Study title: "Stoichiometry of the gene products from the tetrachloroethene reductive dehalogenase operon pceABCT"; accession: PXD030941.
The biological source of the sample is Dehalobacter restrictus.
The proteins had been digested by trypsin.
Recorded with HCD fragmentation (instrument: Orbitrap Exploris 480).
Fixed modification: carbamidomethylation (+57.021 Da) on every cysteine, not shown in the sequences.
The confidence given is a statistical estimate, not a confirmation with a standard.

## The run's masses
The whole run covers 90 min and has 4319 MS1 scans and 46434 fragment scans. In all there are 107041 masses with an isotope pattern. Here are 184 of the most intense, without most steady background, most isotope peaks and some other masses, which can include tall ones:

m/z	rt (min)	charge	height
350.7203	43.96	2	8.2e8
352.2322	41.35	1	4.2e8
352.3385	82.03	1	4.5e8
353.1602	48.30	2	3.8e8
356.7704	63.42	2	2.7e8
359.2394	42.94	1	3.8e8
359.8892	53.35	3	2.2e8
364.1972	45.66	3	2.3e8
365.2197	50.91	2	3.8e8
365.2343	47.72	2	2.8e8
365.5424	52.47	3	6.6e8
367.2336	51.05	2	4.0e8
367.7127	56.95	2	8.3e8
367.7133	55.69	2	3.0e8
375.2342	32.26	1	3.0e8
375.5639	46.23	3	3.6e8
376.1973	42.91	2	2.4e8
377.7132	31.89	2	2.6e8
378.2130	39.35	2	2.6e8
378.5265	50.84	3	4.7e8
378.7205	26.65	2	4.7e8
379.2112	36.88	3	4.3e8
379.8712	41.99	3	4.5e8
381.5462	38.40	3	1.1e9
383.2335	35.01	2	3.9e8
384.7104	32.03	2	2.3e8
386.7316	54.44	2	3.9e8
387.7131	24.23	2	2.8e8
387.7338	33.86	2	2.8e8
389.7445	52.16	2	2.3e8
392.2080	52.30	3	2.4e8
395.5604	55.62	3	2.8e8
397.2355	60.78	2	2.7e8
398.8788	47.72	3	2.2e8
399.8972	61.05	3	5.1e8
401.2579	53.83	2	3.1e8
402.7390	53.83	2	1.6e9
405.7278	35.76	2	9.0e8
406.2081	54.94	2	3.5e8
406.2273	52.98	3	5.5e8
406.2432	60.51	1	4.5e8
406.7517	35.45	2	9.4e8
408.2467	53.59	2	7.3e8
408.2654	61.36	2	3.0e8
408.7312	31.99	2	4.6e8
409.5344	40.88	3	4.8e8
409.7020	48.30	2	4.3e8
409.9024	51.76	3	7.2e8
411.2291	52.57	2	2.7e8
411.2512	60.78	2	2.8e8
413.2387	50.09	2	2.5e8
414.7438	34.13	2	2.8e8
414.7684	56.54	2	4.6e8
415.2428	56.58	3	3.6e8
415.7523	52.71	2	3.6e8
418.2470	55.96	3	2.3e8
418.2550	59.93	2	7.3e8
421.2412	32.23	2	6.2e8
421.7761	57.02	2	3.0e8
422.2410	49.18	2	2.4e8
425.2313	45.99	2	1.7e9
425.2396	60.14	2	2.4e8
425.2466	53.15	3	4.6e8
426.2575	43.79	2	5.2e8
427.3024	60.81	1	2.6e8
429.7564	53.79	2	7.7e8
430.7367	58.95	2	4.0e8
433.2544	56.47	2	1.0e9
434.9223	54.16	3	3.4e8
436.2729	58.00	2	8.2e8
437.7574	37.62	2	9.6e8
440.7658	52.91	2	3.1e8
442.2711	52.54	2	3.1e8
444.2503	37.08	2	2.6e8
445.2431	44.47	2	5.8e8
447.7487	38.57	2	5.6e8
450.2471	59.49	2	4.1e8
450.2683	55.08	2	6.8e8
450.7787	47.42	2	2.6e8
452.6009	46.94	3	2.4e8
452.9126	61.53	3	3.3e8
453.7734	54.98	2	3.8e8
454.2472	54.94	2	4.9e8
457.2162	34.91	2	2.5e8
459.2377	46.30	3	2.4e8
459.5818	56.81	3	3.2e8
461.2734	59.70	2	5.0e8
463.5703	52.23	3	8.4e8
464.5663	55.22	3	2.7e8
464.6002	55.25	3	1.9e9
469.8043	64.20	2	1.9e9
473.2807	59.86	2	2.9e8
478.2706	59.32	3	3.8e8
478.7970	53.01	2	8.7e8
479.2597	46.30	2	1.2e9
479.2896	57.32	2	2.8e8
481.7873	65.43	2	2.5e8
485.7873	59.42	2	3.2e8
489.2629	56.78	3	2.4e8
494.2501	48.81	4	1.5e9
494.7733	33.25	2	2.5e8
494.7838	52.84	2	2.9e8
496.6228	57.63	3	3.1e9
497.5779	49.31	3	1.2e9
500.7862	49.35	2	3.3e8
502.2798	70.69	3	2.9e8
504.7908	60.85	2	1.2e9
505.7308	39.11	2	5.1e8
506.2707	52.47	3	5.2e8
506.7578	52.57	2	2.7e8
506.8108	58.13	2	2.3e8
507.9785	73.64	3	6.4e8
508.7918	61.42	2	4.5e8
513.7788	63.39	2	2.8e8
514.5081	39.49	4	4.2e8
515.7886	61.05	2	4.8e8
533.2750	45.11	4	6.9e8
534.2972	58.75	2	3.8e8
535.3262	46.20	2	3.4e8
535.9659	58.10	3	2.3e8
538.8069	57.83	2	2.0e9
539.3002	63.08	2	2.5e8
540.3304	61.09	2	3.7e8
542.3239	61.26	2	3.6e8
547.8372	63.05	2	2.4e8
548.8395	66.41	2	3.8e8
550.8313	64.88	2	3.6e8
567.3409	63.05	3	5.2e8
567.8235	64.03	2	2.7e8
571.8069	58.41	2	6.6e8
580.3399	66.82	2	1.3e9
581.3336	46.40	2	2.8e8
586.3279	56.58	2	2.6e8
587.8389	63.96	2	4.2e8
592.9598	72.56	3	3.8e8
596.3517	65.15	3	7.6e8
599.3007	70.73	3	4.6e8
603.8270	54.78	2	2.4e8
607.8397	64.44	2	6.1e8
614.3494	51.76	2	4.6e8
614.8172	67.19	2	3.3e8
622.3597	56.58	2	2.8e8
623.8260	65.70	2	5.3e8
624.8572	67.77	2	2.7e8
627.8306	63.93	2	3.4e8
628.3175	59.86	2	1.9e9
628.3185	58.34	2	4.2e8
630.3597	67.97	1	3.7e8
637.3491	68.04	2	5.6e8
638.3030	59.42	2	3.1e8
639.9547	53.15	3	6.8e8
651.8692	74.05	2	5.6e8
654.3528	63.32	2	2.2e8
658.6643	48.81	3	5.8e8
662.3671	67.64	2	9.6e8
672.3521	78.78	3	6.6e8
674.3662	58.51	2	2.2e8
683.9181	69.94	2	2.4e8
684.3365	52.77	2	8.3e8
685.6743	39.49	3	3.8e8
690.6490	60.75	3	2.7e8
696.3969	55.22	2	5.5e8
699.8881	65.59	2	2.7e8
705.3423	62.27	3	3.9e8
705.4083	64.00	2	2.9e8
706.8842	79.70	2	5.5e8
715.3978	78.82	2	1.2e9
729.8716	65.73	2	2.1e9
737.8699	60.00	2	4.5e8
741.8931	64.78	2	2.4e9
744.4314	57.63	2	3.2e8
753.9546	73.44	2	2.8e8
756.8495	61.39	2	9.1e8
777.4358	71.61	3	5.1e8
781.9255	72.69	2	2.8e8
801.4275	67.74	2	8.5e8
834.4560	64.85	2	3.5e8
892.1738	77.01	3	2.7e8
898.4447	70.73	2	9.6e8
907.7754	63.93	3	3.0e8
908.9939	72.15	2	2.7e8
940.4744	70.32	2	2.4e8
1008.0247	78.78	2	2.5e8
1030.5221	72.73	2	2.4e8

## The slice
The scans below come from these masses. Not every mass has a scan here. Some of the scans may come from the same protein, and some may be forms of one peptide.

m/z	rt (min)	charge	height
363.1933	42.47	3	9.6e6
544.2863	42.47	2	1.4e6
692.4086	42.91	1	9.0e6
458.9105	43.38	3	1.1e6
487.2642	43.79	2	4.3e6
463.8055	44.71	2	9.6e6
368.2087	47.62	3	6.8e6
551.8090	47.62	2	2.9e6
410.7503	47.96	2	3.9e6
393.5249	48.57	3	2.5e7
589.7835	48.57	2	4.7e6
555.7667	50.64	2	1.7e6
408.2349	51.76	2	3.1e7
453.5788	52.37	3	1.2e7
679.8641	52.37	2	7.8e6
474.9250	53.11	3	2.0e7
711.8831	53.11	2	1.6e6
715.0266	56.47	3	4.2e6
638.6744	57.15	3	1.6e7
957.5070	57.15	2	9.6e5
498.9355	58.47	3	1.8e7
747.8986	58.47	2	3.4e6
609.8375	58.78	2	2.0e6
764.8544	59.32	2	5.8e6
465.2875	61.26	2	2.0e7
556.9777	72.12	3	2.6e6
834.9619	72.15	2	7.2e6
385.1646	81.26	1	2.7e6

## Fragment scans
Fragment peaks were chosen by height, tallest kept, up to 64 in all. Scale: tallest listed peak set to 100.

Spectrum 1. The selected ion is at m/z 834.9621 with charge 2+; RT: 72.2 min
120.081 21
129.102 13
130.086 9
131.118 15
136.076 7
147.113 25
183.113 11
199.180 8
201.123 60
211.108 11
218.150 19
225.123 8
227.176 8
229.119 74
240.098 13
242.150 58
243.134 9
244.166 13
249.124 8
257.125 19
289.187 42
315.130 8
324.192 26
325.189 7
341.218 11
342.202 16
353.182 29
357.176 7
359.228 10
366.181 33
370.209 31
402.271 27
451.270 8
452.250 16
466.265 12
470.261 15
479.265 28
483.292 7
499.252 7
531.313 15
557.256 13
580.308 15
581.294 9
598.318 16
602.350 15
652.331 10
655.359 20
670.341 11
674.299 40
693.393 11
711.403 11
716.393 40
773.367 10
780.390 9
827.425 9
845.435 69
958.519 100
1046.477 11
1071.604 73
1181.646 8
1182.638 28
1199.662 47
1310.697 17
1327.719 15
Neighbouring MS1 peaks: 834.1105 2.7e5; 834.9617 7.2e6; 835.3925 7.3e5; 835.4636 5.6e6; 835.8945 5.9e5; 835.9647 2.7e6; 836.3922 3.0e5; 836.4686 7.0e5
Fragment assignments: 129.102 [y1-H2O] | 130.086 [y1-NH3] | 147.113 [y1] | 199.180 [internal LL-CO] | 201.123 [a2] | 211.108 [b2-H2O] | 218.150 [y2] | 225.123 [internal LE-H2O] | 227.176 [internal LL] | 229.119 [b2] | 242.150 [internal LQ] | 243.134 [internal LE] | 257.125 [internal QQ] | 289.187 [y3] | 315.130 [internal ENA] | 324.192 [b3-H2O] | 341.218 [internal VLQ] | 342.202 [b3] | 357.176 [internal LEN] | 370.209 [internal LQQ] | 402.271 [y4] | 452.250 [b4-H2O] | 470.261 [b4] | 483.292 [internal LQQL] | 531.313 [y5] | 580.308 [b5-H2O] | 581.294 [b5-NH3] | 598.318 [b5] | 602.350 [y6] | 655.359 [y12-H2O++] | 693.393 [b6-H2O] | 711.403 [b6] | 716.393 [y7] | 827.425 [y8-H2O] | 845.435 [y8] | 958.519 [y9] | 1071.604 [y10] | 1181.646 [y11-H2O] | 1182.638 [y11-NH3] | 1199.662 [y11] | 1310.697 [y12-NH3] | 1327.719 [y12]
Suggested sequence: EVLQQLLENAEIAAK
Reliability: firm, 99%
Other contenders: nothing close

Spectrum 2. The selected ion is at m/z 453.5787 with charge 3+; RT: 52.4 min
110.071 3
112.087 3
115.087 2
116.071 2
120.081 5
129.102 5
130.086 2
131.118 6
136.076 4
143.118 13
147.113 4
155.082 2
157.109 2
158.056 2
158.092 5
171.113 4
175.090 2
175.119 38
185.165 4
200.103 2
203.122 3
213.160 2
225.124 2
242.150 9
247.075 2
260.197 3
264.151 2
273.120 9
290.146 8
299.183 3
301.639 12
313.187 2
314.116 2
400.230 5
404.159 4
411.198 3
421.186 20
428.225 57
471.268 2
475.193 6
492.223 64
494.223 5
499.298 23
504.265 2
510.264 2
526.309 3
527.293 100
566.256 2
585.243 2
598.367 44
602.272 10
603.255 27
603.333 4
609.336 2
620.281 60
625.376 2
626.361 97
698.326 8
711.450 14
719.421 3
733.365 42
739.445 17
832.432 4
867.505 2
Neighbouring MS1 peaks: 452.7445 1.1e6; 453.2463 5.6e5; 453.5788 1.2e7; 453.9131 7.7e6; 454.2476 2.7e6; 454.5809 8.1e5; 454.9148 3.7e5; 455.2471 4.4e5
Fragment assignments: 112.087 [immonium R-NH3] | 157.109 [y1-H2O] | 158.092 [y1-NH3] | 175.119 [y1] | 185.165 [internal VL-CO] | 200.103 [internal QA] | 213.160 [internal VL] | 242.150 [internal LQ] | 247.075 [internal MD] | 264.151 [b5++] | 273.120 [y2-NH3] | 290.146 [y2] | 299.183 [b3] | 301.639 [y5-H2O++] | 313.187 [internal LQA] | 400.230 [a4] | 404.159 [y3-NH3] | 411.198 [b4-NH3] | 421.186 [y3] | 428.225 [b4] | 475.193 [y4-NH3] | 492.223 [y4] | 499.298 [a5] | 510.264 [b5-NH3] | 527.293 [b5] | 598.367 [a6] | 602.272 [y5-H2O] | 603.255 [y5-NH3] | 609.336 [b6-NH3] | 620.281 [y5] | 626.361 [b6] | 711.450 [a7] | 733.365 [y6] | 739.445 [b7] | 832.432 [y7] | 867.505 [b8]
Suggested sequence: RAAEVVLQAMDR
Reliability: firm, 99%
Other contenders: nothing close

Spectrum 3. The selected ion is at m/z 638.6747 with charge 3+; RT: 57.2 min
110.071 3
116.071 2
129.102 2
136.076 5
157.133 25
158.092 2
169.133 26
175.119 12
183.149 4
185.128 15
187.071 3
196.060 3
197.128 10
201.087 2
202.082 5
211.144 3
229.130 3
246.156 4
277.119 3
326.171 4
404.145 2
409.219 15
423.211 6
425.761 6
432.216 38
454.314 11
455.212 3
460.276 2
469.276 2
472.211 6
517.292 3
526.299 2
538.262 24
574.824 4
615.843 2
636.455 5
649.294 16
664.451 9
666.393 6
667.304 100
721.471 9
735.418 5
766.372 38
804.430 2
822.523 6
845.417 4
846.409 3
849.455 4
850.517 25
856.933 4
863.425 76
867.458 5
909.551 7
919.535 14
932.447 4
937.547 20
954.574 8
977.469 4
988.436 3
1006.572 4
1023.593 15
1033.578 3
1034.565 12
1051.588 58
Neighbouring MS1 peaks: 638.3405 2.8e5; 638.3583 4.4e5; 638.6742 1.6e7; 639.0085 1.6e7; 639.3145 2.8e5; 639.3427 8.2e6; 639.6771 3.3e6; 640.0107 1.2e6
Fragment assignments: 136.076 [immonium Y] | 157.133 [a2] | 158.092 [y1-NH3] | 169.133 [internal PV-CO] | 175.119 [y1] | 183.149 [internal PI-CO] | 185.128 [b2] | 187.071 [internal GE] | 197.128 [internal PV] | 202.082 [internal SN] | 211.144 [internal PI] | 229.130 [y2-NH3] | 246.156 [y2] | 326.171 [internal PVE] | 409.219 [y3] | 423.211 [y7-H2O++] | 425.761 [b8++] | 432.216 [y7++] | 454.314 [b4] | 455.212 [internal PVEE] | 460.276 [b9-H2O++] | 469.276 [b9++] | 517.292 [b10-H2O++] | 526.299 [b10++] | 538.262 [y4] | 574.824 [b11++] | 615.843 [b12-NH3++] | 636.455 [a6] | 649.294 [y5-H2O] | 664.451 [b6] | 667.304 [y5] | 721.471 [b7] | 766.372 [y6] | 822.523 [a8] | 845.417 [y7-H2O] | 850.517 [b8] | 856.933 [y15-NH3++] | 863.425 [y7] | 909.551 [a9] | 919.535 [b9-H2O] | 937.547 [b9] | 977.469 [y8] | 1023.593 [a10] | 1033.578 [b10-H2O] | 1034.565 [b10-NH3] | 1051.588 [b10]
Suggested sequence: ALLRPIGESNPVEEYAR
Reliability: firm, 99%
Other contenders: nothing close

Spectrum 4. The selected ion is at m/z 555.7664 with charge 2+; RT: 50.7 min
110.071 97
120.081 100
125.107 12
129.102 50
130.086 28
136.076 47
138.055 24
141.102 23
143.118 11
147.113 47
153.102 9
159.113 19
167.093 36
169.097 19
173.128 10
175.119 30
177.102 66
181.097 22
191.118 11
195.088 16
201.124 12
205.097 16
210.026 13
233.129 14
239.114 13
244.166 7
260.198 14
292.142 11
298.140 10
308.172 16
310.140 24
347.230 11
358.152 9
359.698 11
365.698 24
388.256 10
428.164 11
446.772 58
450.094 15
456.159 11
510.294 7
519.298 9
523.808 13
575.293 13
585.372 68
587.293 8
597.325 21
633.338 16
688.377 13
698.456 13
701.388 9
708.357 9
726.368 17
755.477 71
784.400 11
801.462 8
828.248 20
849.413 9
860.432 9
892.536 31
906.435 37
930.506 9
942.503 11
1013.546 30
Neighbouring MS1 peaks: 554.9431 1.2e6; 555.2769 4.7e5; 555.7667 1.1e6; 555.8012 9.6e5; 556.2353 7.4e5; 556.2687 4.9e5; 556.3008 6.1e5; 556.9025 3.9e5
Fragment assignments: 120.081 [immonium F] | 129.102 [y1-H2O] | 130.086 [y1-NH3] | 147.113 [y1] | 177.102 [a2] | 205.097 [b2] | 260.198 [y2] | 388.256 [y4] | 519.298 [y5] | 633.338 [y6] | 849.413 [y8] | 906.435 [y9]
Suggested sequence: GFGSENMGALK
Reliability: firm, 99%
Other contenders: nothing close
Probable co-eluting peptide: AM[Oxidation]HGLPVTIR, charge 2, m/z 555.81; its peaks: 175.119 [y1] | 585.372 [y5] | 698.456 [y6] | 755.477 [y7] | 892.536 [y8]

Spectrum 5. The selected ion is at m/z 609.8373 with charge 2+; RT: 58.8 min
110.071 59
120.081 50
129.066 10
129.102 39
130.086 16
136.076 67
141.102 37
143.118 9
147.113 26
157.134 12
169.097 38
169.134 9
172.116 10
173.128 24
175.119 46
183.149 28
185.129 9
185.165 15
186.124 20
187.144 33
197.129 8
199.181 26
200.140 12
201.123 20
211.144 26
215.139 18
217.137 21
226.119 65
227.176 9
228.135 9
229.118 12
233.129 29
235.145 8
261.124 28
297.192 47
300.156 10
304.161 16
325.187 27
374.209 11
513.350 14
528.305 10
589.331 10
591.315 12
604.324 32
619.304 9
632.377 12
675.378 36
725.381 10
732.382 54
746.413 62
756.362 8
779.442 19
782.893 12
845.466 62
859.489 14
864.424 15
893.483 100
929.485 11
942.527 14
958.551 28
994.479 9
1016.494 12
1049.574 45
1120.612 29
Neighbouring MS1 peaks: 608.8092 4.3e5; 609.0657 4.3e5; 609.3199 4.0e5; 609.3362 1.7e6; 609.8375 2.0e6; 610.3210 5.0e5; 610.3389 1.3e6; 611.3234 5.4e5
Fragment assignments: 136.076 [immonium Y] | 175.119 [y1] | 233.129 [a2] | 261.124 [b2] | 374.209 [b3] | 528.305 [y10++] | 604.324 [y6] | 732.382 [y7] | 845.466 [y8] | 958.551 [y9]
Suggested sequence: YPIIQGGMAIR
Reliability: good, 95%
Other contenders: nothing close
Probable co-eluting peptide: PAGVFASALTAGR, charge 2, m/z 609.34; its peaks: 169.097 [b2] | 226.119 [b3] | 325.187 [b4] | 675.378 [y7] | 746.413 [y8] | 893.483 [y9] | 1049.574 [y11] | 1120.612 [y12]

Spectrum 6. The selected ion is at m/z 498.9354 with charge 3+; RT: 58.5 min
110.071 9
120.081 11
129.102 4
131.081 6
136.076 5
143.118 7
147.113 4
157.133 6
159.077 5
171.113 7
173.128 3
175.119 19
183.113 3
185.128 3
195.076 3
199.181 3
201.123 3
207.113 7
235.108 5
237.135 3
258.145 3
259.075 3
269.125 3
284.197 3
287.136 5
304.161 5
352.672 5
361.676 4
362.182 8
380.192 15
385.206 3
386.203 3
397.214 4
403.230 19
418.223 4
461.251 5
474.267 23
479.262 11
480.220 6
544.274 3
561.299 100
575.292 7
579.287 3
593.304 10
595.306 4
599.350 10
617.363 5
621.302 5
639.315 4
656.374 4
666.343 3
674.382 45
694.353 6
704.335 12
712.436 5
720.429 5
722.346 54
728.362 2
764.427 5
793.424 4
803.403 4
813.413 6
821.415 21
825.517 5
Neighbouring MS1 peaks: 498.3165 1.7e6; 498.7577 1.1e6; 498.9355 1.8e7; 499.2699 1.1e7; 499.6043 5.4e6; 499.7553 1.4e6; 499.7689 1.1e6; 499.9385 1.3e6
Fragment assignments: 110.071 [immonium H] | 131.081 [internal SA-CO] | 143.118 [internal AV-CO] | 159.077 [internal SA] | 171.113 [internal AV] | 173.128 [internal IS-CO] | 175.119 [y1] | 183.113 [internal IS-H2O] | 201.123 [internal IS] | 237.135 [internal HV] | 258.145 [internal SAV] | 287.136 [y2-NH3] | 304.161 [y2] | 352.672 [b6-H2O++] | 361.676 [b6++] | 362.182 [b3-H2O] | 380.192 [b3] | 386.203 [y3-NH3] | 403.230 [y3] | 418.223 [y11+++] | 461.251 [b4-H2O] | 474.267 [y4] | 479.262 [b4] | 480.220 [internal HVNE] | 544.274 [y5-NH3] | 561.299 [y5] | 575.292 [b5-H2O] | 593.304 [b5] | 656.374 [y6-H2O] | 674.382 [y6] | 694.353 [a6] | 704.335 [b6-H2O] | 722.346 [b6] | 793.424 [a7] | 803.403 [b7-H2O] | 821.415 [b7]
Suggested sequence: EIHVNEVISAVER
Reliability: firm, 99%
Other contenders: nothing close

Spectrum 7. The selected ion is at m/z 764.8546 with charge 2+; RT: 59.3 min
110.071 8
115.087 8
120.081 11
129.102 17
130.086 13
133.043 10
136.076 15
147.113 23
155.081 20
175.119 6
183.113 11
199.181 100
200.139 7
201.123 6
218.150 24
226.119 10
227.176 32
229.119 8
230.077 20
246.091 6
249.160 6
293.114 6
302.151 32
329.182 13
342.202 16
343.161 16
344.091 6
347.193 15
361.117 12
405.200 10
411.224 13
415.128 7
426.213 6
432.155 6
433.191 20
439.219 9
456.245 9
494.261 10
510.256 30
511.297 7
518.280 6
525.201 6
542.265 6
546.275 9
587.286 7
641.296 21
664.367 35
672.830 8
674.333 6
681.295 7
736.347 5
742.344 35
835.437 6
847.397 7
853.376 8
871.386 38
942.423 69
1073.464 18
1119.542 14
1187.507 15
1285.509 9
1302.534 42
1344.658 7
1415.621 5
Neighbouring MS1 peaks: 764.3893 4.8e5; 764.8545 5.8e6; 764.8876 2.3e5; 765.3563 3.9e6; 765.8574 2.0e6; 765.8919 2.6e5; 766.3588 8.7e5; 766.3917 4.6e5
Fragment assignments: 129.102 [y1-H2O] | 130.086 [y1-NH3] | 136.076 [immonium Y] | 147.113 [y1] | 199.181 [a2] | 200.139 [y2-H2O] | 201.123 [y2-NH3] | 218.150 [y2] | 227.176 [b2] | 229.119 [internal LD] | 230.077 [internal DN] | 246.091 [internal NM] | 293.114 [internal YE] | 329.182 [y3-H2O] | 342.202 [b3] | 343.161 [internal LDN] | 347.193 [y3] | 361.117 [internal DNM] | 432.155 [internal DNMA] | 439.219 [b4-NH3] | 456.245 [b4] | 510.256 [y4] | 525.201 [internal ETMY] | 587.286 [b5] | 641.296 [y5] | 742.344 [y6] | 853.376 [y7-H2O] | 871.386 [y7] | 942.423 [y8] | 1073.464 [y9] | 1187.507 [y10] | 1285.509 [y11-NH3] | 1302.534 [y11] | 1415.621 [y12]
Suggested sequence: LLDNMAETMYEAK
Reliability: firm, 99%
Other contenders: nothing close

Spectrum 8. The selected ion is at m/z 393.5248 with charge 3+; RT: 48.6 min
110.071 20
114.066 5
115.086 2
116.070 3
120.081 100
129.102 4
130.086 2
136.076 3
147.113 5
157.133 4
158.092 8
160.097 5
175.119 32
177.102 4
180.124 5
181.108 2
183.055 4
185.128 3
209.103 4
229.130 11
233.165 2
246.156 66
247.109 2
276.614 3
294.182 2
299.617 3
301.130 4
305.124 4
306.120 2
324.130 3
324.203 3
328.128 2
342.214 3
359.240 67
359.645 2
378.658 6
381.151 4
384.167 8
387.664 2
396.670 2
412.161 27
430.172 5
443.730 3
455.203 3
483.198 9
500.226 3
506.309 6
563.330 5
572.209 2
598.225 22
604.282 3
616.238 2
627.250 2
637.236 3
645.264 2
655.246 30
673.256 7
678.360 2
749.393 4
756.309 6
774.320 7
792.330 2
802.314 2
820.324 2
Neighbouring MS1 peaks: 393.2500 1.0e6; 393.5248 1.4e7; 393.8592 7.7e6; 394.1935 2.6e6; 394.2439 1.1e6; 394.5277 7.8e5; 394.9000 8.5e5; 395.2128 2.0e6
Fragment assignments: 110.071 [immonium H] | 120.081 [immonium F] | 136.076 [immonium Y] | 157.133 [internal LA-CO] | 158.092 [y1-NH3] | 175.119 [y1] | 180.124 [y3++] | 181.108 [internal HA-CO] | 185.128 [internal LA] | 209.103 [internal HA] | 229.130 [y2-NH3] | 246.156 [y2] | 299.617 [b5-H2O++] | 301.130 [internal YH] | 324.130 [internal HAD] | 328.128 [b6-H2O++] | 342.214 [y3-NH3] | 359.240 [y3] | 381.151 [internal HADG] | 412.161 [b3-H2O] | 430.172 [b3] | 443.730 [y8++] | 483.198 [b4-H2O] | 506.309 [y4] | 563.330 [y5] | 598.225 [b5-H2O] | 616.238 [b5] | 645.264 [a6] | 655.246 [b6-H2O] | 673.256 [b6] | 678.360 [y6] | 749.393 [y7] | 792.330 [a7] | 802.314 [b7-H2O] | 820.324 [b7]
Suggested sequence: EYHADGFLAR
Reliability: firm, 99%
Other contenders: nothing close

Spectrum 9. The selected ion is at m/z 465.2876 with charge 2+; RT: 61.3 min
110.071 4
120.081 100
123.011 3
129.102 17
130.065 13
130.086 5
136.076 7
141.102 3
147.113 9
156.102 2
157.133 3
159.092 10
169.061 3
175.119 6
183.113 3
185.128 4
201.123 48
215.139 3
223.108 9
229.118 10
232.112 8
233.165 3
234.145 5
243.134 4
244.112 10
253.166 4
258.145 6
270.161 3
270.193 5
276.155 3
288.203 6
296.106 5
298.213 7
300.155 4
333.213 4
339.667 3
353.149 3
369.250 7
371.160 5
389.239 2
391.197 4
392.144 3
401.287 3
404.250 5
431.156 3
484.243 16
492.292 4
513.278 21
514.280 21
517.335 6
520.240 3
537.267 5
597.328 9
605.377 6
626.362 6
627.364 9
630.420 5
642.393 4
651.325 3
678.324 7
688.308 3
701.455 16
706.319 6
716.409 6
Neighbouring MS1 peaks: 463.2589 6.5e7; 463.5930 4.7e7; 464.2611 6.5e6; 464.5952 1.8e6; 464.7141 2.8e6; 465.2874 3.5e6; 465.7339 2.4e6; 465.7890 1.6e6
Fragment assignments: 129.102 [y1-H2O] | 130.086 [y1-NH3] | 147.113 [y1] | 201.123 [a2] | 229.118 [b2] | 234.145 [y2] | 258.145 [internal AVS] | 298.213 [internal IAL] | 300.155 [b3] | 333.213 [y3] | 369.250 [internal ALLA] | 404.250 [y4] | 517.335 [y5] | 630.420 [y6] | 701.455 [y7]
Suggested sequence: DIALLAVSK
Reliability: firm, 99%
Other contenders: nothing close

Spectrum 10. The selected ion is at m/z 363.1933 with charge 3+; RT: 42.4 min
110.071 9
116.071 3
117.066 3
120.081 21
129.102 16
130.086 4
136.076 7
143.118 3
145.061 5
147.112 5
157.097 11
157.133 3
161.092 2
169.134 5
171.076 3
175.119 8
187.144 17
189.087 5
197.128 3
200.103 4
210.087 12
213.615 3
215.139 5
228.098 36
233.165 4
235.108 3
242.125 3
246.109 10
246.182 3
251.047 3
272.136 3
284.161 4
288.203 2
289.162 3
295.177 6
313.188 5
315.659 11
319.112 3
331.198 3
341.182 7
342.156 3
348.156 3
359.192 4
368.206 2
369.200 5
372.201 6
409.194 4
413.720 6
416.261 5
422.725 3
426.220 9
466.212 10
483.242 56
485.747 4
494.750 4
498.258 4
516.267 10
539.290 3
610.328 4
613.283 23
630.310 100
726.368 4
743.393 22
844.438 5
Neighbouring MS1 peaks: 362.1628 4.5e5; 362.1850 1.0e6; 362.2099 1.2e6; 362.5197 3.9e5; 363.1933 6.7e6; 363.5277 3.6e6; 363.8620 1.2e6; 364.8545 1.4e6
Fragment assignments: 110.071 [immonium H] | 117.066 [internal GS-CO] | 120.081 [immonium F] | 129.102 [a2] | 145.061 [internal GS] | 157.097 [b2] | 161.092 [internal ST-CO] | 171.076 [internal ST-H2O] | 187.144 [internal TI-CO] | 189.087 [internal ST] | 197.128 [internal TI-H2O] | 213.615 [y3++] | 215.139 [internal TI] | 228.098 [internal GST-H2O] | 242.125 [y4++] | 246.109 [internal GST] | 272.136 [y2-NH3] | 289.162 [y2] | 315.659 [y5++] | 342.156 [internal FGH] | 359.192 [internal GSTI] | 372.201 [y6++] | 409.194 [y3-NH3] | 413.720 [y7-H2O++] | 422.725 [y7++] | 426.220 [y3] | 466.212 [y4-NH3] | 483.242 [y4] | 485.747 [y9-H2O++] | 494.750 [y9++] | 498.258 [internal FGHR] | 613.283 [y5-NH3] | 630.310 [y5] | 726.368 [y6-NH3] | 743.393 [y6] | 844.438 [y7]
Suggested sequence: VGSTIFGHRN
Reliability: firm, 99%
Other contenders: nothing close

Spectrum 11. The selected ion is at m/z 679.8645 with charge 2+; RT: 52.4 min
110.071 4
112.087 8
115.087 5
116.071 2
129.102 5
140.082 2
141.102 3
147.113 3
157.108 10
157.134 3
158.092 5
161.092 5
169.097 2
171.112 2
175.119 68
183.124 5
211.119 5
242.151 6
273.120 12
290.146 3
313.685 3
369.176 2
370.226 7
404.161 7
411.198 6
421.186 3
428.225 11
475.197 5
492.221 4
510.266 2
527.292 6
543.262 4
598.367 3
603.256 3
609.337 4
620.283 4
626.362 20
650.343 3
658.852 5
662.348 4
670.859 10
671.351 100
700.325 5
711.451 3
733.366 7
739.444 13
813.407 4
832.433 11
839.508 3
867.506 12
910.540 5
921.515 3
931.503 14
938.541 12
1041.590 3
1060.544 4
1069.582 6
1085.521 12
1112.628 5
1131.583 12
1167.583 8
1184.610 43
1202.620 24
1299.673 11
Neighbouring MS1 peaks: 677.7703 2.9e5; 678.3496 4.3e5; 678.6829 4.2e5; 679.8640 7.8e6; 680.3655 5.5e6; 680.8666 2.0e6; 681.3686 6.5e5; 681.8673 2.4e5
Same neutral mass as scan 2, in a different charge state and at about the same time. Shared peaks include that scan's b8, y1, y2, y3, y4, y5, y6 and y7.
Fragment assignments: 112.087 [immonium R-NH3] | 157.108 [y1-H2O] | 158.092 [y1-NH3] | 175.119 [y1] | 211.119 [b2-NH3] | 242.151 [internal LQ] | 273.120 [y2-NH3] | 290.146 [y2] | 313.685 [b6++] | 370.226 [b7++] | 404.161 [y3-NH3] | 411.198 [b4-NH3] | 421.186 [y3] | 428.225 [b4] | 475.197 [y4-NH3] | 492.221 [y4] | 510.266 [b5-NH3] | 527.292 [b5] | 598.367 [a6] | 603.256 [y5-NH3] | 609.337 [b6-NH3] | 620.283 [y5] | 626.362 [b6] | 670.859 [p-H2O++] | 671.351 [p-NH3++] | 711.451 [a7] | 733.366 [y6] | 739.444 [b7] | 832.433 [y7] | 839.508 [a8] | 867.506 [b8] | 910.540 [a9] | 921.515 [b9-NH3] | 931.503 [y8] | 938.541 [b9] | 1041.590 [a10] | 1060.544 [y9] | 1069.582 [b10] | 1131.583 [y10] | 1167.583 [b11-NH3] | 1184.610 [b11] | 1202.620 [y11]
Suggested sequence: RAAEVVLQAMDR
Reliability: firm, 99%
Other contenders: nothing close

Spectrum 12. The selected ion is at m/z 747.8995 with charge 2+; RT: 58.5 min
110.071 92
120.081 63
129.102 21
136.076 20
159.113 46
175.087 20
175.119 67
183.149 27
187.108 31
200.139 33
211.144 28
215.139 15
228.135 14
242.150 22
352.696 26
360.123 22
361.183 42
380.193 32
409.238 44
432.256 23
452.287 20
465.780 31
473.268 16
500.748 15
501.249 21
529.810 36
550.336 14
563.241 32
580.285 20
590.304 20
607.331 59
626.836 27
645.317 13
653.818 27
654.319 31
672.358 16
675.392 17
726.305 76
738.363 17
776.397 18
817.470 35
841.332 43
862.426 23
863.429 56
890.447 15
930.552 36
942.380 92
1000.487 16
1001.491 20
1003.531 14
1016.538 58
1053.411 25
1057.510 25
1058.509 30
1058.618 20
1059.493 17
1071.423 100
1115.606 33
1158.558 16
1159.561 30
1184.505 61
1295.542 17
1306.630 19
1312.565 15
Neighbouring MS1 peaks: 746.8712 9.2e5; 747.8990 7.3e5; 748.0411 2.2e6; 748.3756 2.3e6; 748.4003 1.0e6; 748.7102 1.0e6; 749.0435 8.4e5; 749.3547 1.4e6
Fragment assignments: 110.071 [immonium H] | 175.119 [y1] | 215.139 [a2] | 380.193 [b3] | 626.836 [y11++] | 1003.531 [b9-H2O] | 1016.538 [y9] | 1115.606 [y10]
Suggested sequence: EIHVNEVISAVER
Reliability: good, 90%
Other contenders: nothing close
Probable co-eluting peptide: KNHNIPLLQIETDYSDADR, charge 3, m/z 748.04; its peaks: 361.183 [y3] | 563.241 [y5] | 607.331 [b5] | 726.305 [y6] | 817.470 [b7] | 841.332 [y7] | 930.552 [b8] | 942.380 [y8] | 1058.618 [b9] | 1071.423 [y9] | 1184.505 [y10] | 1312.565 [y11]

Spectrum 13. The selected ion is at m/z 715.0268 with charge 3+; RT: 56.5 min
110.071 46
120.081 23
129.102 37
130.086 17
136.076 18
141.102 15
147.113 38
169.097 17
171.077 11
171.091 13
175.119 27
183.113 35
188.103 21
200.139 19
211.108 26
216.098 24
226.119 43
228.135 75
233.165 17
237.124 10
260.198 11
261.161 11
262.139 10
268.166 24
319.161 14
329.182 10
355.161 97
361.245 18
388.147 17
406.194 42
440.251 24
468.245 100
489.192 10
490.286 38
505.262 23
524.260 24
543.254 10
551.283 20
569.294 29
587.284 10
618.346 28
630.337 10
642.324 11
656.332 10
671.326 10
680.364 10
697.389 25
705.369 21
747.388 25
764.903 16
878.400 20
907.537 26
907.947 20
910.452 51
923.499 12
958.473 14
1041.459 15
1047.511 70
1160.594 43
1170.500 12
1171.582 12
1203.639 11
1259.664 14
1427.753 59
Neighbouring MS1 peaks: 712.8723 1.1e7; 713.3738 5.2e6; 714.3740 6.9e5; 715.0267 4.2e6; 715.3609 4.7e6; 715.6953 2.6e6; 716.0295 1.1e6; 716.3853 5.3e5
Fragment assignments: 110.071 [immonium H] | 129.102 [y1-H2O] | 130.086 [y1-NH3] | 136.076 [immonium Y] | 141.102 [internal PA-CO] | 147.113 [y1] | 169.097 [internal PA] | 188.103 [internal NT-CO] | 200.139 [a2] | 211.108 [b2-NH3] | 216.098 [internal NT] | 228.135 [b2] | 262.139 [y2] | 268.166 [internal PAV] | 319.161 [y3] | 329.182 [b3] | 388.147 [internal NTGD] | 406.194 [y4] | 505.262 [y5] | 524.260 [y9++] | 543.254 [internal IHYE] | 618.346 [y6] | 630.337 [y11++] | 705.369 [y13-H2O++] | 747.388 [y7] | 764.903 [y14++] | 907.947 [y17++] | 910.452 [y8] | 958.473 [y18++] | 1047.511 [y9] | 1160.594 [y10] | 1259.664 [y11] | 1427.753 [y13]
Suggested sequence: INTGDNTPAVIHYEIVSGDK
Reliability: firm, 99%
Other contenders: nothing close

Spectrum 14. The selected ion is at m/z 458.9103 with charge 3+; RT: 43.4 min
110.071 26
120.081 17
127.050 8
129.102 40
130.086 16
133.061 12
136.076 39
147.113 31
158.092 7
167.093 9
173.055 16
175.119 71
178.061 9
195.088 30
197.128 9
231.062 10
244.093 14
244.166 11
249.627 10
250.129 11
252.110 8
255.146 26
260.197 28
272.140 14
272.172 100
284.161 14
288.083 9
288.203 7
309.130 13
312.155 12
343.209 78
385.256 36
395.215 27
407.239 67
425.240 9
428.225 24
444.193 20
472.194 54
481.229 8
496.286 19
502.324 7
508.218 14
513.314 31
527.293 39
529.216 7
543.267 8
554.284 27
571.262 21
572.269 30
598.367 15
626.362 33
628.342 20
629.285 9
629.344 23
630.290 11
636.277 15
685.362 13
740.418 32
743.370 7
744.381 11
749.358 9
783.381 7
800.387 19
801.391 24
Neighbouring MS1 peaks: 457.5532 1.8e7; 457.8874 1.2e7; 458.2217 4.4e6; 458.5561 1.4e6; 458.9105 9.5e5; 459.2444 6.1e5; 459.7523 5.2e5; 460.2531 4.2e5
Compared with scan 11, this peptide measures about 15.99 Da heavier. Recurring here: that scan's b4, b5, b6 and y1. Moved by the same mass: scan 11's y4 to 508.218, y5 to 636.277, y6 to 749.358.
Fragment assignments: 158.092 [y1-NH3] | 175.119 [y1] | 255.146 [b5-H2O++] | 428.225 [b4] | 508.218 [y4] | 527.293 [b5] | 598.367 [a6] | 626.362 [b6] | 636.277 [y5] | 685.362 [y6-CH4SO] | 749.358 [y6]
Suggested sequence: RAAEVVLQAM[Oxidation]DR
Reliability: firm, 99%
Other contenders: nothing close
Probable co-eluting peptide: GHGGYVGDDQIPR, charge 3, m/z 457.55; its peaks: 195.088 [b2] | 252.110 [b3] | 272.172 [y2] | 309.130 [b4] | 385.256 [y3] | 472.194 [b5] | 513.314 [y4] | 571.262 [b6] | 628.342 [y5] | 743.370 [y6] | 800.387 [y7]

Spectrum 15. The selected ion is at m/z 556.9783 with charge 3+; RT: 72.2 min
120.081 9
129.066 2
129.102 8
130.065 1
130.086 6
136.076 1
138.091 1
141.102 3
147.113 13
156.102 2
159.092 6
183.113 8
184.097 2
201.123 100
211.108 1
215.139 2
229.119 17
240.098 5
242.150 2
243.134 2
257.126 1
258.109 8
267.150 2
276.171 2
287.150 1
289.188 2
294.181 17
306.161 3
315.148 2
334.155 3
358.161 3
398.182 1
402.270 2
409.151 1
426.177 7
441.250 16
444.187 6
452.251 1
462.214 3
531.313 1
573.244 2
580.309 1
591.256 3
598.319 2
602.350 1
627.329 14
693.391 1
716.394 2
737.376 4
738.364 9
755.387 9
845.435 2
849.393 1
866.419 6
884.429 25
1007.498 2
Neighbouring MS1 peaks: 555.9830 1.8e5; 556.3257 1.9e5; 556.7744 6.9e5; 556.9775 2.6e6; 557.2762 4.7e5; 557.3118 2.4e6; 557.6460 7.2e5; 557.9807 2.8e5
The same neutral mass as scan 1, at another charge and at about the same time. The peaks in common include scan 1's b5, y1, y3, y4, y5, y6, y7 and y8.
Fragment assignments: 129.102 [y1-H2O] | 130.086 [y1-NH3] | 147.113 [y1] | 201.123 [a2] | 211.108 [b2-H2O] | 215.139 [internal LE-CO] | 229.119 [b2] | 242.150 [internal LQ] | 243.134 [internal LE] | 257.126 [internal QQ] | 289.188 [y3] | 402.270 [y4] | 452.251 [b4-H2O] | 531.313 [y5] | 580.309 [b5-H2O] | 598.319 [b5] | 602.350 [y6] | 693.391 [b6-H2O] | 716.394 [y7] | 845.435 [y8]
Suggested sequence: EVLQQLLENAEIAAK
Reliability: firm, 99%
Other contenders: nothing close
Probable co-eluting peptide: DLEQWFFK, charge 2, m/z 556.77; its peaks: 294.181 [y2] | 358.161 [b3] | 441.250 [y3] | 627.329 [y4] | 755.387 [y5] | 884.429 [y6]

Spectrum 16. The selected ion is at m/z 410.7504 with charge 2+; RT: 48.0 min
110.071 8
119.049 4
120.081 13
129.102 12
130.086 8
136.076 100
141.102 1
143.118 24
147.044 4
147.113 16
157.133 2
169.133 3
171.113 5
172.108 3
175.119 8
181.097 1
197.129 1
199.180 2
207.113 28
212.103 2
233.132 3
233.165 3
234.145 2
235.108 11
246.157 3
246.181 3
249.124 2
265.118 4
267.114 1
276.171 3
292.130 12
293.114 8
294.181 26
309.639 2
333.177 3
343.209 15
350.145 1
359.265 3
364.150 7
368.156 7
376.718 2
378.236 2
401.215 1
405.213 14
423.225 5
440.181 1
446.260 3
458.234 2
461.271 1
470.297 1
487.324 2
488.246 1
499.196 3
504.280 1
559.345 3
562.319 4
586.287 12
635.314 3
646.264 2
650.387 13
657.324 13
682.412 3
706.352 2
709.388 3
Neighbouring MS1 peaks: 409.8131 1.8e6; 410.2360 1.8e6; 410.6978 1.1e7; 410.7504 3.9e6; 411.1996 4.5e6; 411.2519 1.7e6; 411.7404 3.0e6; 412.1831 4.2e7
Fragment assignments: 129.102 [y1-H2O] | 130.086 [y1-NH3] | 136.076 [immonium Y] | 143.118 [a2] | 147.113 [y1] | 171.113 [b2] | 246.181 [y2] | 359.265 [y3] | 405.213 [internal YQI] | 470.297 [y4-NH3] | 487.324 [y4] | 504.280 [internal VYQI] | 650.387 [y5]
Suggested sequence: AVYQIVK
Reliability: good, 85%
Other contenders: nothing close

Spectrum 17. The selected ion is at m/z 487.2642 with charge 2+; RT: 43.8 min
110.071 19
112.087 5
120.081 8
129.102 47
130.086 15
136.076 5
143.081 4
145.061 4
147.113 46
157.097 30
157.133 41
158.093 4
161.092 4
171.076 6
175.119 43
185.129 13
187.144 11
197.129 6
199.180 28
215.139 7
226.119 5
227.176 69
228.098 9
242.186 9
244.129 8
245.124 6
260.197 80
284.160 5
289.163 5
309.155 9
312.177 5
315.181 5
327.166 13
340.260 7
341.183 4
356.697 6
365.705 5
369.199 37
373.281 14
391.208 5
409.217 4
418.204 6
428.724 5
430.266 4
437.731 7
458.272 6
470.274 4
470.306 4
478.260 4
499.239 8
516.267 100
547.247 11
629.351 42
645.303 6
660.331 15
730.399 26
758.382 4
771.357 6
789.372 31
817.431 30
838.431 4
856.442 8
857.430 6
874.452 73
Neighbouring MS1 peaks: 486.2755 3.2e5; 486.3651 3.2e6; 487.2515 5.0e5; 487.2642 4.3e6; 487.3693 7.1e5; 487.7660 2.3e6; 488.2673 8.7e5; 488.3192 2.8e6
Compared with scan 10, this peptide measures about 114.04 Da lighter. The peaks in common include that scan's b2. Shifted by that mass: that scan's y2 to 175.119 (y1 here), y3 to 312.177 (y2 here), y4 to 369.199 (y3 here), y5 to 516.267 (y4 here), y6 to 629.351 (y5 here).
Fragment assignments: 110.071 [immonium H] | 112.087 [immonium R-NH3] | 120.081 [immonium F] | 129.102 [a2] | 145.061 [internal GS] | 157.097 [b2] | 158.093 [y1-NH3] | 175.119 [y1] | 187.144 [internal TI-CO] | 197.129 [internal TI-H2O] | 215.139 [internal TI] | 226.119 [b3-H2O] | 244.129 [b3] | 312.177 [y2] | 315.181 [y5++] | 327.166 [b4-H2O] | 356.697 [y6-H2O++] | 365.705 [y6++] | 369.199 [y3] | 409.217 [y7++] | 428.724 [y8-H2O++] | 437.731 [y8++] | 478.260 [p-H2O++] | 499.239 [y4-NH3] | 516.267 [y4] | 629.351 [y5] | 730.399 [y6] | 817.431 [y7] | 856.442 [y8-H2O] | 857.430 [y8-NH3] | 874.452 [y8]
Suggested sequence: VGSTIFGHR
Reliability: firm, 99%
Other contenders: nothing close

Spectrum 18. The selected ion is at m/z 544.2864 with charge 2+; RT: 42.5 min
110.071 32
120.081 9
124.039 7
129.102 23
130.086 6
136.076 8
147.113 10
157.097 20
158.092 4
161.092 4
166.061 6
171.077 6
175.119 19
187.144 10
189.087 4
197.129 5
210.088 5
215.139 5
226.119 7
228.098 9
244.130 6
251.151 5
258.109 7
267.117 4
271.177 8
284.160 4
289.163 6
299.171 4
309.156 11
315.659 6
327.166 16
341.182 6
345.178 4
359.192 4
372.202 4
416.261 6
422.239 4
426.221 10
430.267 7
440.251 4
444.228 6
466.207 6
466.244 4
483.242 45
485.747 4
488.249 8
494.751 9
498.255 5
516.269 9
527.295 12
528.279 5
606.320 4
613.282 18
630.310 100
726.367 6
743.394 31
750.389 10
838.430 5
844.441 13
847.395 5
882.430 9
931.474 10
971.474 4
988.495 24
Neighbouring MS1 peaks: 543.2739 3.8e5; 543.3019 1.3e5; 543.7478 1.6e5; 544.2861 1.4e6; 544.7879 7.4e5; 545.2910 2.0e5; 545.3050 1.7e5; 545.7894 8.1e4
Same neutral mass as scan 10, in a different charge state and at about the same time. Shared peaks include scan 10's y3, y4, y5, y5++, y6, y6++, y7 and y9++.
Fragment assignments: 110.071 [immonium H] | 120.081 [immonium F] | 129.102 [a2] | 157.097 [b2] | 161.092 [internal ST-CO] | 171.077 [internal ST-H2O] | 187.144 [internal TI-CO] | 189.087 [internal ST] | 197.129 [internal TI-H2O] | 215.139 [internal TI] | 226.119 [b3-H2O] | 244.130 [b3] | 289.163 [y2] | 315.659 [y5++] | 327.166 [b4-H2O] | 345.178 [b4] | 359.192 [internal GSTI] | 372.202 [y6++] | 426.221 [y3] | 440.251 [b5-H2O] | 466.244 [y8++] | 483.242 [y4] | 485.747 [y9-H2O++] | 494.751 [y9++] | 498.255 [internal FGHR] | 613.282 [y5-NH3] | 630.310 [y5] | 726.367 [y6-NH3] | 743.394 [y6] | 844.441 [y7] | 931.474 [y8] | 971.474 [y9-NH3] | 988.495 [y9]
Suggested sequence: VGSTIFGHRN
Reliability: firm, 99%
Other contenders: nothing close

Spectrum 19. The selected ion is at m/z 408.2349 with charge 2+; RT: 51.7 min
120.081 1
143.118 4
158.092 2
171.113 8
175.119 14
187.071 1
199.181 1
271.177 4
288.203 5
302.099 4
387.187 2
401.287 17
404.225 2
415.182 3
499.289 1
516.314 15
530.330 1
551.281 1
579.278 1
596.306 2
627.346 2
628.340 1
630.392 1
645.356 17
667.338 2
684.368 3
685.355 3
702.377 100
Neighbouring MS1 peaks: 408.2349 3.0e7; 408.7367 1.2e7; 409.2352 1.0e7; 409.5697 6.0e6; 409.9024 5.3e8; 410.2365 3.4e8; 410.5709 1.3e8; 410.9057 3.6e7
Fragment assignments: 143.118 [a2] | 158.092 [y1-NH3] | 171.113 [b2] | 175.119 [y1] | 187.071 [internal GE] | 271.177 [y2-NH3] | 288.203 [y2] | 302.099 [internal GED] | 387.187 [a4] | 401.287 [y3] | 415.182 [b4] | 499.289 [y4-NH3] | 516.314 [y4] | 627.346 [y5-H2O] | 645.356 [y5] | 684.368 [y6-H2O] | 685.355 [y6-NH3] | 702.377 [y6]
Suggested sequence: IGEDILR
Reliability: firm, 99%
Other contenders: nothing close

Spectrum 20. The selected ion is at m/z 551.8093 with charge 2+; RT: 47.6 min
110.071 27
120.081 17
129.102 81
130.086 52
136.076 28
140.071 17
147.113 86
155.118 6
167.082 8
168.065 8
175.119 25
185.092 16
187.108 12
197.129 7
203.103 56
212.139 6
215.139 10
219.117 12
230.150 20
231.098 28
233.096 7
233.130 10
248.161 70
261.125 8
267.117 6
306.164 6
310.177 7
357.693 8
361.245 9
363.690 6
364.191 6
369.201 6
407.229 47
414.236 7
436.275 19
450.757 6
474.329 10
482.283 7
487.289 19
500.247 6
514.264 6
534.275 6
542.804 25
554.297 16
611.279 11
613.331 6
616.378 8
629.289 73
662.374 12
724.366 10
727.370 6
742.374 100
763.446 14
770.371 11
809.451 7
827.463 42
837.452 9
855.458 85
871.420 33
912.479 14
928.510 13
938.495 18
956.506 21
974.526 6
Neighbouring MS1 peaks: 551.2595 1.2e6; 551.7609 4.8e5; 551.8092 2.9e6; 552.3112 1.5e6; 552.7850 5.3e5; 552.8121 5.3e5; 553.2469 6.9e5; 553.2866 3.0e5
Fragment assignments: 129.102 [y1-H2O] | 130.086 [y1-NH3] | 147.113 [y1] | 215.139 [a2] | 230.150 [y2-H2O] | 248.161 [y2] | 361.245 [y3] | 474.329 [y4] | 487.289 [y8++] | 500.247 [internal IRDD] | 514.264 [b4] | 542.804 [p-H2O++] | 611.279 [b5-H2O] | 629.289 [b5] | 724.366 [b6-H2O] | 742.374 [b6] | 827.463 [a7] | 837.452 [b7-H2O] | 855.458 [b7] | 928.510 [a8] | 938.495 [b8-H2O] | 956.506 [b8]
Suggested sequence: EIRDDLLTK
Reliability: firm, 99%
Other contenders: nothing close

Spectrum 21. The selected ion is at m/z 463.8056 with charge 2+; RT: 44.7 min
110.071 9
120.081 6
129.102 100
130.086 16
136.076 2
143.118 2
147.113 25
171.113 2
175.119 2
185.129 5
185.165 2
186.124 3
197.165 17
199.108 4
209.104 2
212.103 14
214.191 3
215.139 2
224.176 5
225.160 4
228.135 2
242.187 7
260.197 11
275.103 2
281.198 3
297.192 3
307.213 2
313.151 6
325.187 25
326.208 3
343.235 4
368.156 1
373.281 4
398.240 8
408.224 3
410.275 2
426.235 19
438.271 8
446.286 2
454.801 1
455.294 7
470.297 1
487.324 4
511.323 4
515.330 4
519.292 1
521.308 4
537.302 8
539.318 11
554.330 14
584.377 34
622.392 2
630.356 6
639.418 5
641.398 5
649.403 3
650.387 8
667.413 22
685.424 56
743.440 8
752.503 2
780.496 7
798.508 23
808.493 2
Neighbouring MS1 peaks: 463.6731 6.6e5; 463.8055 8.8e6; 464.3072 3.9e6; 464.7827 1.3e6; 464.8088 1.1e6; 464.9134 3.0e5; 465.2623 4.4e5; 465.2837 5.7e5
Fragment assignments: 129.102 [y1-H2O] | 130.086 [y1-NH3] | 147.113 [y1] | 171.113 [internal TP-CO] | 199.108 [internal TP] | 212.103 [internal PN] | 214.191 [a2] | 215.139 [internal IT] | 224.176 [b2-H2O] | 225.160 [b2-NH3] | 228.135 [internal NI] | 242.187 [b2] | 260.197 [y2] | 313.151 [internal TPN] | 325.187 [internal PNI] | 326.208 [b3-NH3] | 343.235 [b3] | 373.281 [y3] | 426.235 [internal ITPN] | 438.271 [internal PNII] | 454.801 [p-H2O++] | 455.294 [p-NH3++] | 470.297 [y4-NH3] | 487.324 [y4] | 537.302 [b5-NH3] | 554.330 [b5] | 584.377 [y5] | 639.418 [a6] | 649.403 [b6-H2O] | 650.387 [b6-NH3] | 667.413 [b6] | 685.424 [y6] | 752.503 [a7] | 780.496 [b7] | 798.508 [y7]
Suggested sequence: KITPNIIK
Reliability: firm, 99%
Other contenders: nothing close

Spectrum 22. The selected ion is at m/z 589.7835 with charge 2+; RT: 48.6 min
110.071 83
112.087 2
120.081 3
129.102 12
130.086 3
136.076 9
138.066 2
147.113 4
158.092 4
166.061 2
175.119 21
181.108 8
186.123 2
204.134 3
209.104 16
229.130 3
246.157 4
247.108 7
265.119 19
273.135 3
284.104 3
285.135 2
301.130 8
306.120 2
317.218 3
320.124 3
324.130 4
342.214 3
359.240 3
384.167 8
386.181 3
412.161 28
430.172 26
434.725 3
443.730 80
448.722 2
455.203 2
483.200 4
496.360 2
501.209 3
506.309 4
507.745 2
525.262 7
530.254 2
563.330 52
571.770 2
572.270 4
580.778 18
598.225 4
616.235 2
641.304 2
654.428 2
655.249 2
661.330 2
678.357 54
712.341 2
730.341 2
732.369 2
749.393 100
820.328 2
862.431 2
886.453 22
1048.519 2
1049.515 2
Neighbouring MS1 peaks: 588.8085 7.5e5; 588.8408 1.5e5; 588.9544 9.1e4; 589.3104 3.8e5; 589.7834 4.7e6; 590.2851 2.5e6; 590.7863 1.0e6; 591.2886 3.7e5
The same neutral mass as scan 8, in a different charge state and at about the same time. Recurring here: that scan's y1, y2, y3, y4, y5, y6, y7 and y8++.
Fragment assignments: 110.071 [immonium H] | 112.087 [immonium R-NH3] | 120.081 [immonium F] | 136.076 [immonium Y] | 158.092 [y1-NH3] | 175.119 [y1] | 181.108 [internal HA-CO] | 209.104 [internal HA] | 229.130 [y2-NH3] | 246.157 [y2] | 265.119 [a2] | 273.135 [internal YH-CO] | 301.130 [internal YH] | 320.124 [internal DGF] | 324.130 [internal HAD] | 342.214 [y3-NH3] | 359.240 [y3] | 412.161 [b3-H2O] | 430.172 [b3] | 434.725 [y8-H2O++] | 443.730 [y8++] | 483.200 [b4-H2O] | 501.209 [b4] | 506.309 [y4] | 525.262 [y9++] | 563.330 [y5] | 580.778 [p-H2O++] | 598.225 [b5-H2O] | 616.235 [b5] | 655.249 [b6-H2O] | 661.330 [y6-NH3] | 678.357 [y6] | 732.369 [y7-NH3] | 749.393 [y7] | 820.328 [b7] | 886.453 [y8] | 1049.515 [y9]
Suggested sequence: EYHADGFLAR
Reliability: firm, 99%
Other contenders: nothing close

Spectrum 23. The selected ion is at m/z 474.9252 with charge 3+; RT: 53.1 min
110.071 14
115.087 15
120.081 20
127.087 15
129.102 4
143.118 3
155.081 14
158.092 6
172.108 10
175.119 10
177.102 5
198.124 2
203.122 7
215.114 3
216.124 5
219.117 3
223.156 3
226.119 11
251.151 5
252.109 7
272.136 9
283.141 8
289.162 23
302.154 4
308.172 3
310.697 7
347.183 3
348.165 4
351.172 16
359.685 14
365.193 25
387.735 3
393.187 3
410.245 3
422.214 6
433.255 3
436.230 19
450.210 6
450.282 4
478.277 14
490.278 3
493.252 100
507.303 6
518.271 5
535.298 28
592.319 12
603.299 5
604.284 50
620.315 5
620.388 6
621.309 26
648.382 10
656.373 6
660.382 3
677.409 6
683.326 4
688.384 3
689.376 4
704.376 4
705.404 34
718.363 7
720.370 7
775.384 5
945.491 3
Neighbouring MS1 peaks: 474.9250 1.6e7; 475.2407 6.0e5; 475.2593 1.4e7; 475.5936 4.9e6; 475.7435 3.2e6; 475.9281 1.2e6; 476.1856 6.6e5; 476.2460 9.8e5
Fragment assignments: 110.071 [immonium H] | 120.081 [immonium F] | 127.087 [internal GP-CO] | 155.081 [internal GP] | 158.092 [y1-NH3] | 175.119 [y1] | 198.124 [internal PQ-CO] | 215.114 [y2-NH3] | 223.156 [internal HL-CO] | 226.119 [internal PQ] | 251.151 [internal HL] | 252.109 [internal NH] | 272.136 [y3-NH3] | 283.141 [internal GPQ] | 289.162 [y3] | 308.172 [internal HLG] | 347.183 [b3-H2O] | 348.165 [b3-NH3] | 351.172 [y7-NH3++] | 359.685 [y7++] | 365.193 [b3] | 422.214 [internal NHLG] | 436.230 [y4] | 450.282 [a4] | 478.277 [b4] | 493.252 [y5] | 507.303 [a5] | 518.271 [b5-NH3] | 535.298 [b5] | 604.284 [y6-NH3] | 620.388 [a6] | 621.309 [y6] | 648.382 [b6] | 677.409 [a7] | 688.384 [b7-NH3] | 705.404 [b7] | 718.363 [y7] | 775.384 [y8] | 945.491 [y10]
Suggested sequence: INHLGIGPQGFGGR
Reliability: firm, 99%
Other contenders: nothing close

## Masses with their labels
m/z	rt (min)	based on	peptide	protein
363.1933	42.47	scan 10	VGSTIFGHRN	Pyridoxal phosphate homeostasis protein (A0A857DM32)
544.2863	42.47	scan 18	VGSTIFGHRN	Pyridoxal phosphate homeostasis protein (A0A857DM32)
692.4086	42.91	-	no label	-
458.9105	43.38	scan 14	RAAEVVLQAM[Oxidation]DR	def
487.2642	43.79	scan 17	VGSTIFGHR	Pyridoxal phosphate homeostasis protein (A0A857DM32)
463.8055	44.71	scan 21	KITPNIIK	def
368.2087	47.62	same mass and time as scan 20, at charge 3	EIRDDLLTK	Pyridoxal phosphate homeostasis protein (A0A857DM32)
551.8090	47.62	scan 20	EIRDDLLTK	Pyridoxal phosphate homeostasis protein (A0A857DM32)
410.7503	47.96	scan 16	AVYQIVK	def
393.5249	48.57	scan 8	EYHADGFLAR	def
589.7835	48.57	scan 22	EYHADGFLAR	def
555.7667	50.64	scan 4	GFGSENMGALK	Fumarate hydratase (A0A857DN81)
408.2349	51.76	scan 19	IGEDILR	def
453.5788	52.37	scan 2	RAAEVVLQAMDR	def
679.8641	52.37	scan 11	RAAEVVLQAMDR	def
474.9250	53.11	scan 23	INHLGIGPQGFGGR	Fumarate hydratase (A0A857DN81)
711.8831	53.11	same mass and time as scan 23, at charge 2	INHLGIGPQGFGGR	Fumarate hydratase (A0A857DN81)
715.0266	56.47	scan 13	INTGDNTPAVIHYEIVSGDK	Fumarate hydratase (A0A857DN81)
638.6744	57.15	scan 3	ALLRPIGESNPVEEYAR	Fumarate hydratase (A0A857DN81)
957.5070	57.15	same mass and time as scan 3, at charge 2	ALLRPIGESNPVEEYAR	Fumarate hydratase (A0A857DN81)
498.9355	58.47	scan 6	EIHVNEVISAVER	Fumarate hydratase (A0A857DN81)
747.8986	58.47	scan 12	EIHVNEVISAVER	Fumarate hydratase (A0A857DN81)
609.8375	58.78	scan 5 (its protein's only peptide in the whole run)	YPIIQGGMAIR	Probable nitronate monooxygenase (A0A857DHI8) (rests on one peptide)
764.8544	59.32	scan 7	LLDNMAETMYEAK	def
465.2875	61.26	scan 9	DIALLAVSK	Pyridoxal phosphate homeostasis protein (A0A857DM32)
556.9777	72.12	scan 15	EVLQQLLENAEIAAK	Fumarate hydratase (A0A857DN81)
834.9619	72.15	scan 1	EVLQQLLENAEIAAK	Fumarate hydratase (A0A857DN81)
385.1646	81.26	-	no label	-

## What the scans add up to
- Scans 1, 3, 4, 6, 12, 13, 15 and 23: 6 peptides of Fumarate hydratase (GQ588_13145, A0A857DN81). These scans cover residues 3-15, 46-60, 118-137, 146-156, 206-222 and 231-244 of its 288 residues.
- Scans 2, 7, 8, 11, 14, 16, 19, 21 and 22: 6 peptides of Peptide deformylase (def, A0A857DIF8). These scans cover residues 2-15, 23-43, 100-111 and 117-126 of its 150 residues.
- Scans 9, 10, 17, 18 and 20: 4 peptides of Pyridoxal phosphate homeostasis protein (GQ588_11280, A0A857DM32). These scans cover residues 27-35, 180-188 and 220-229 of its 229 residues.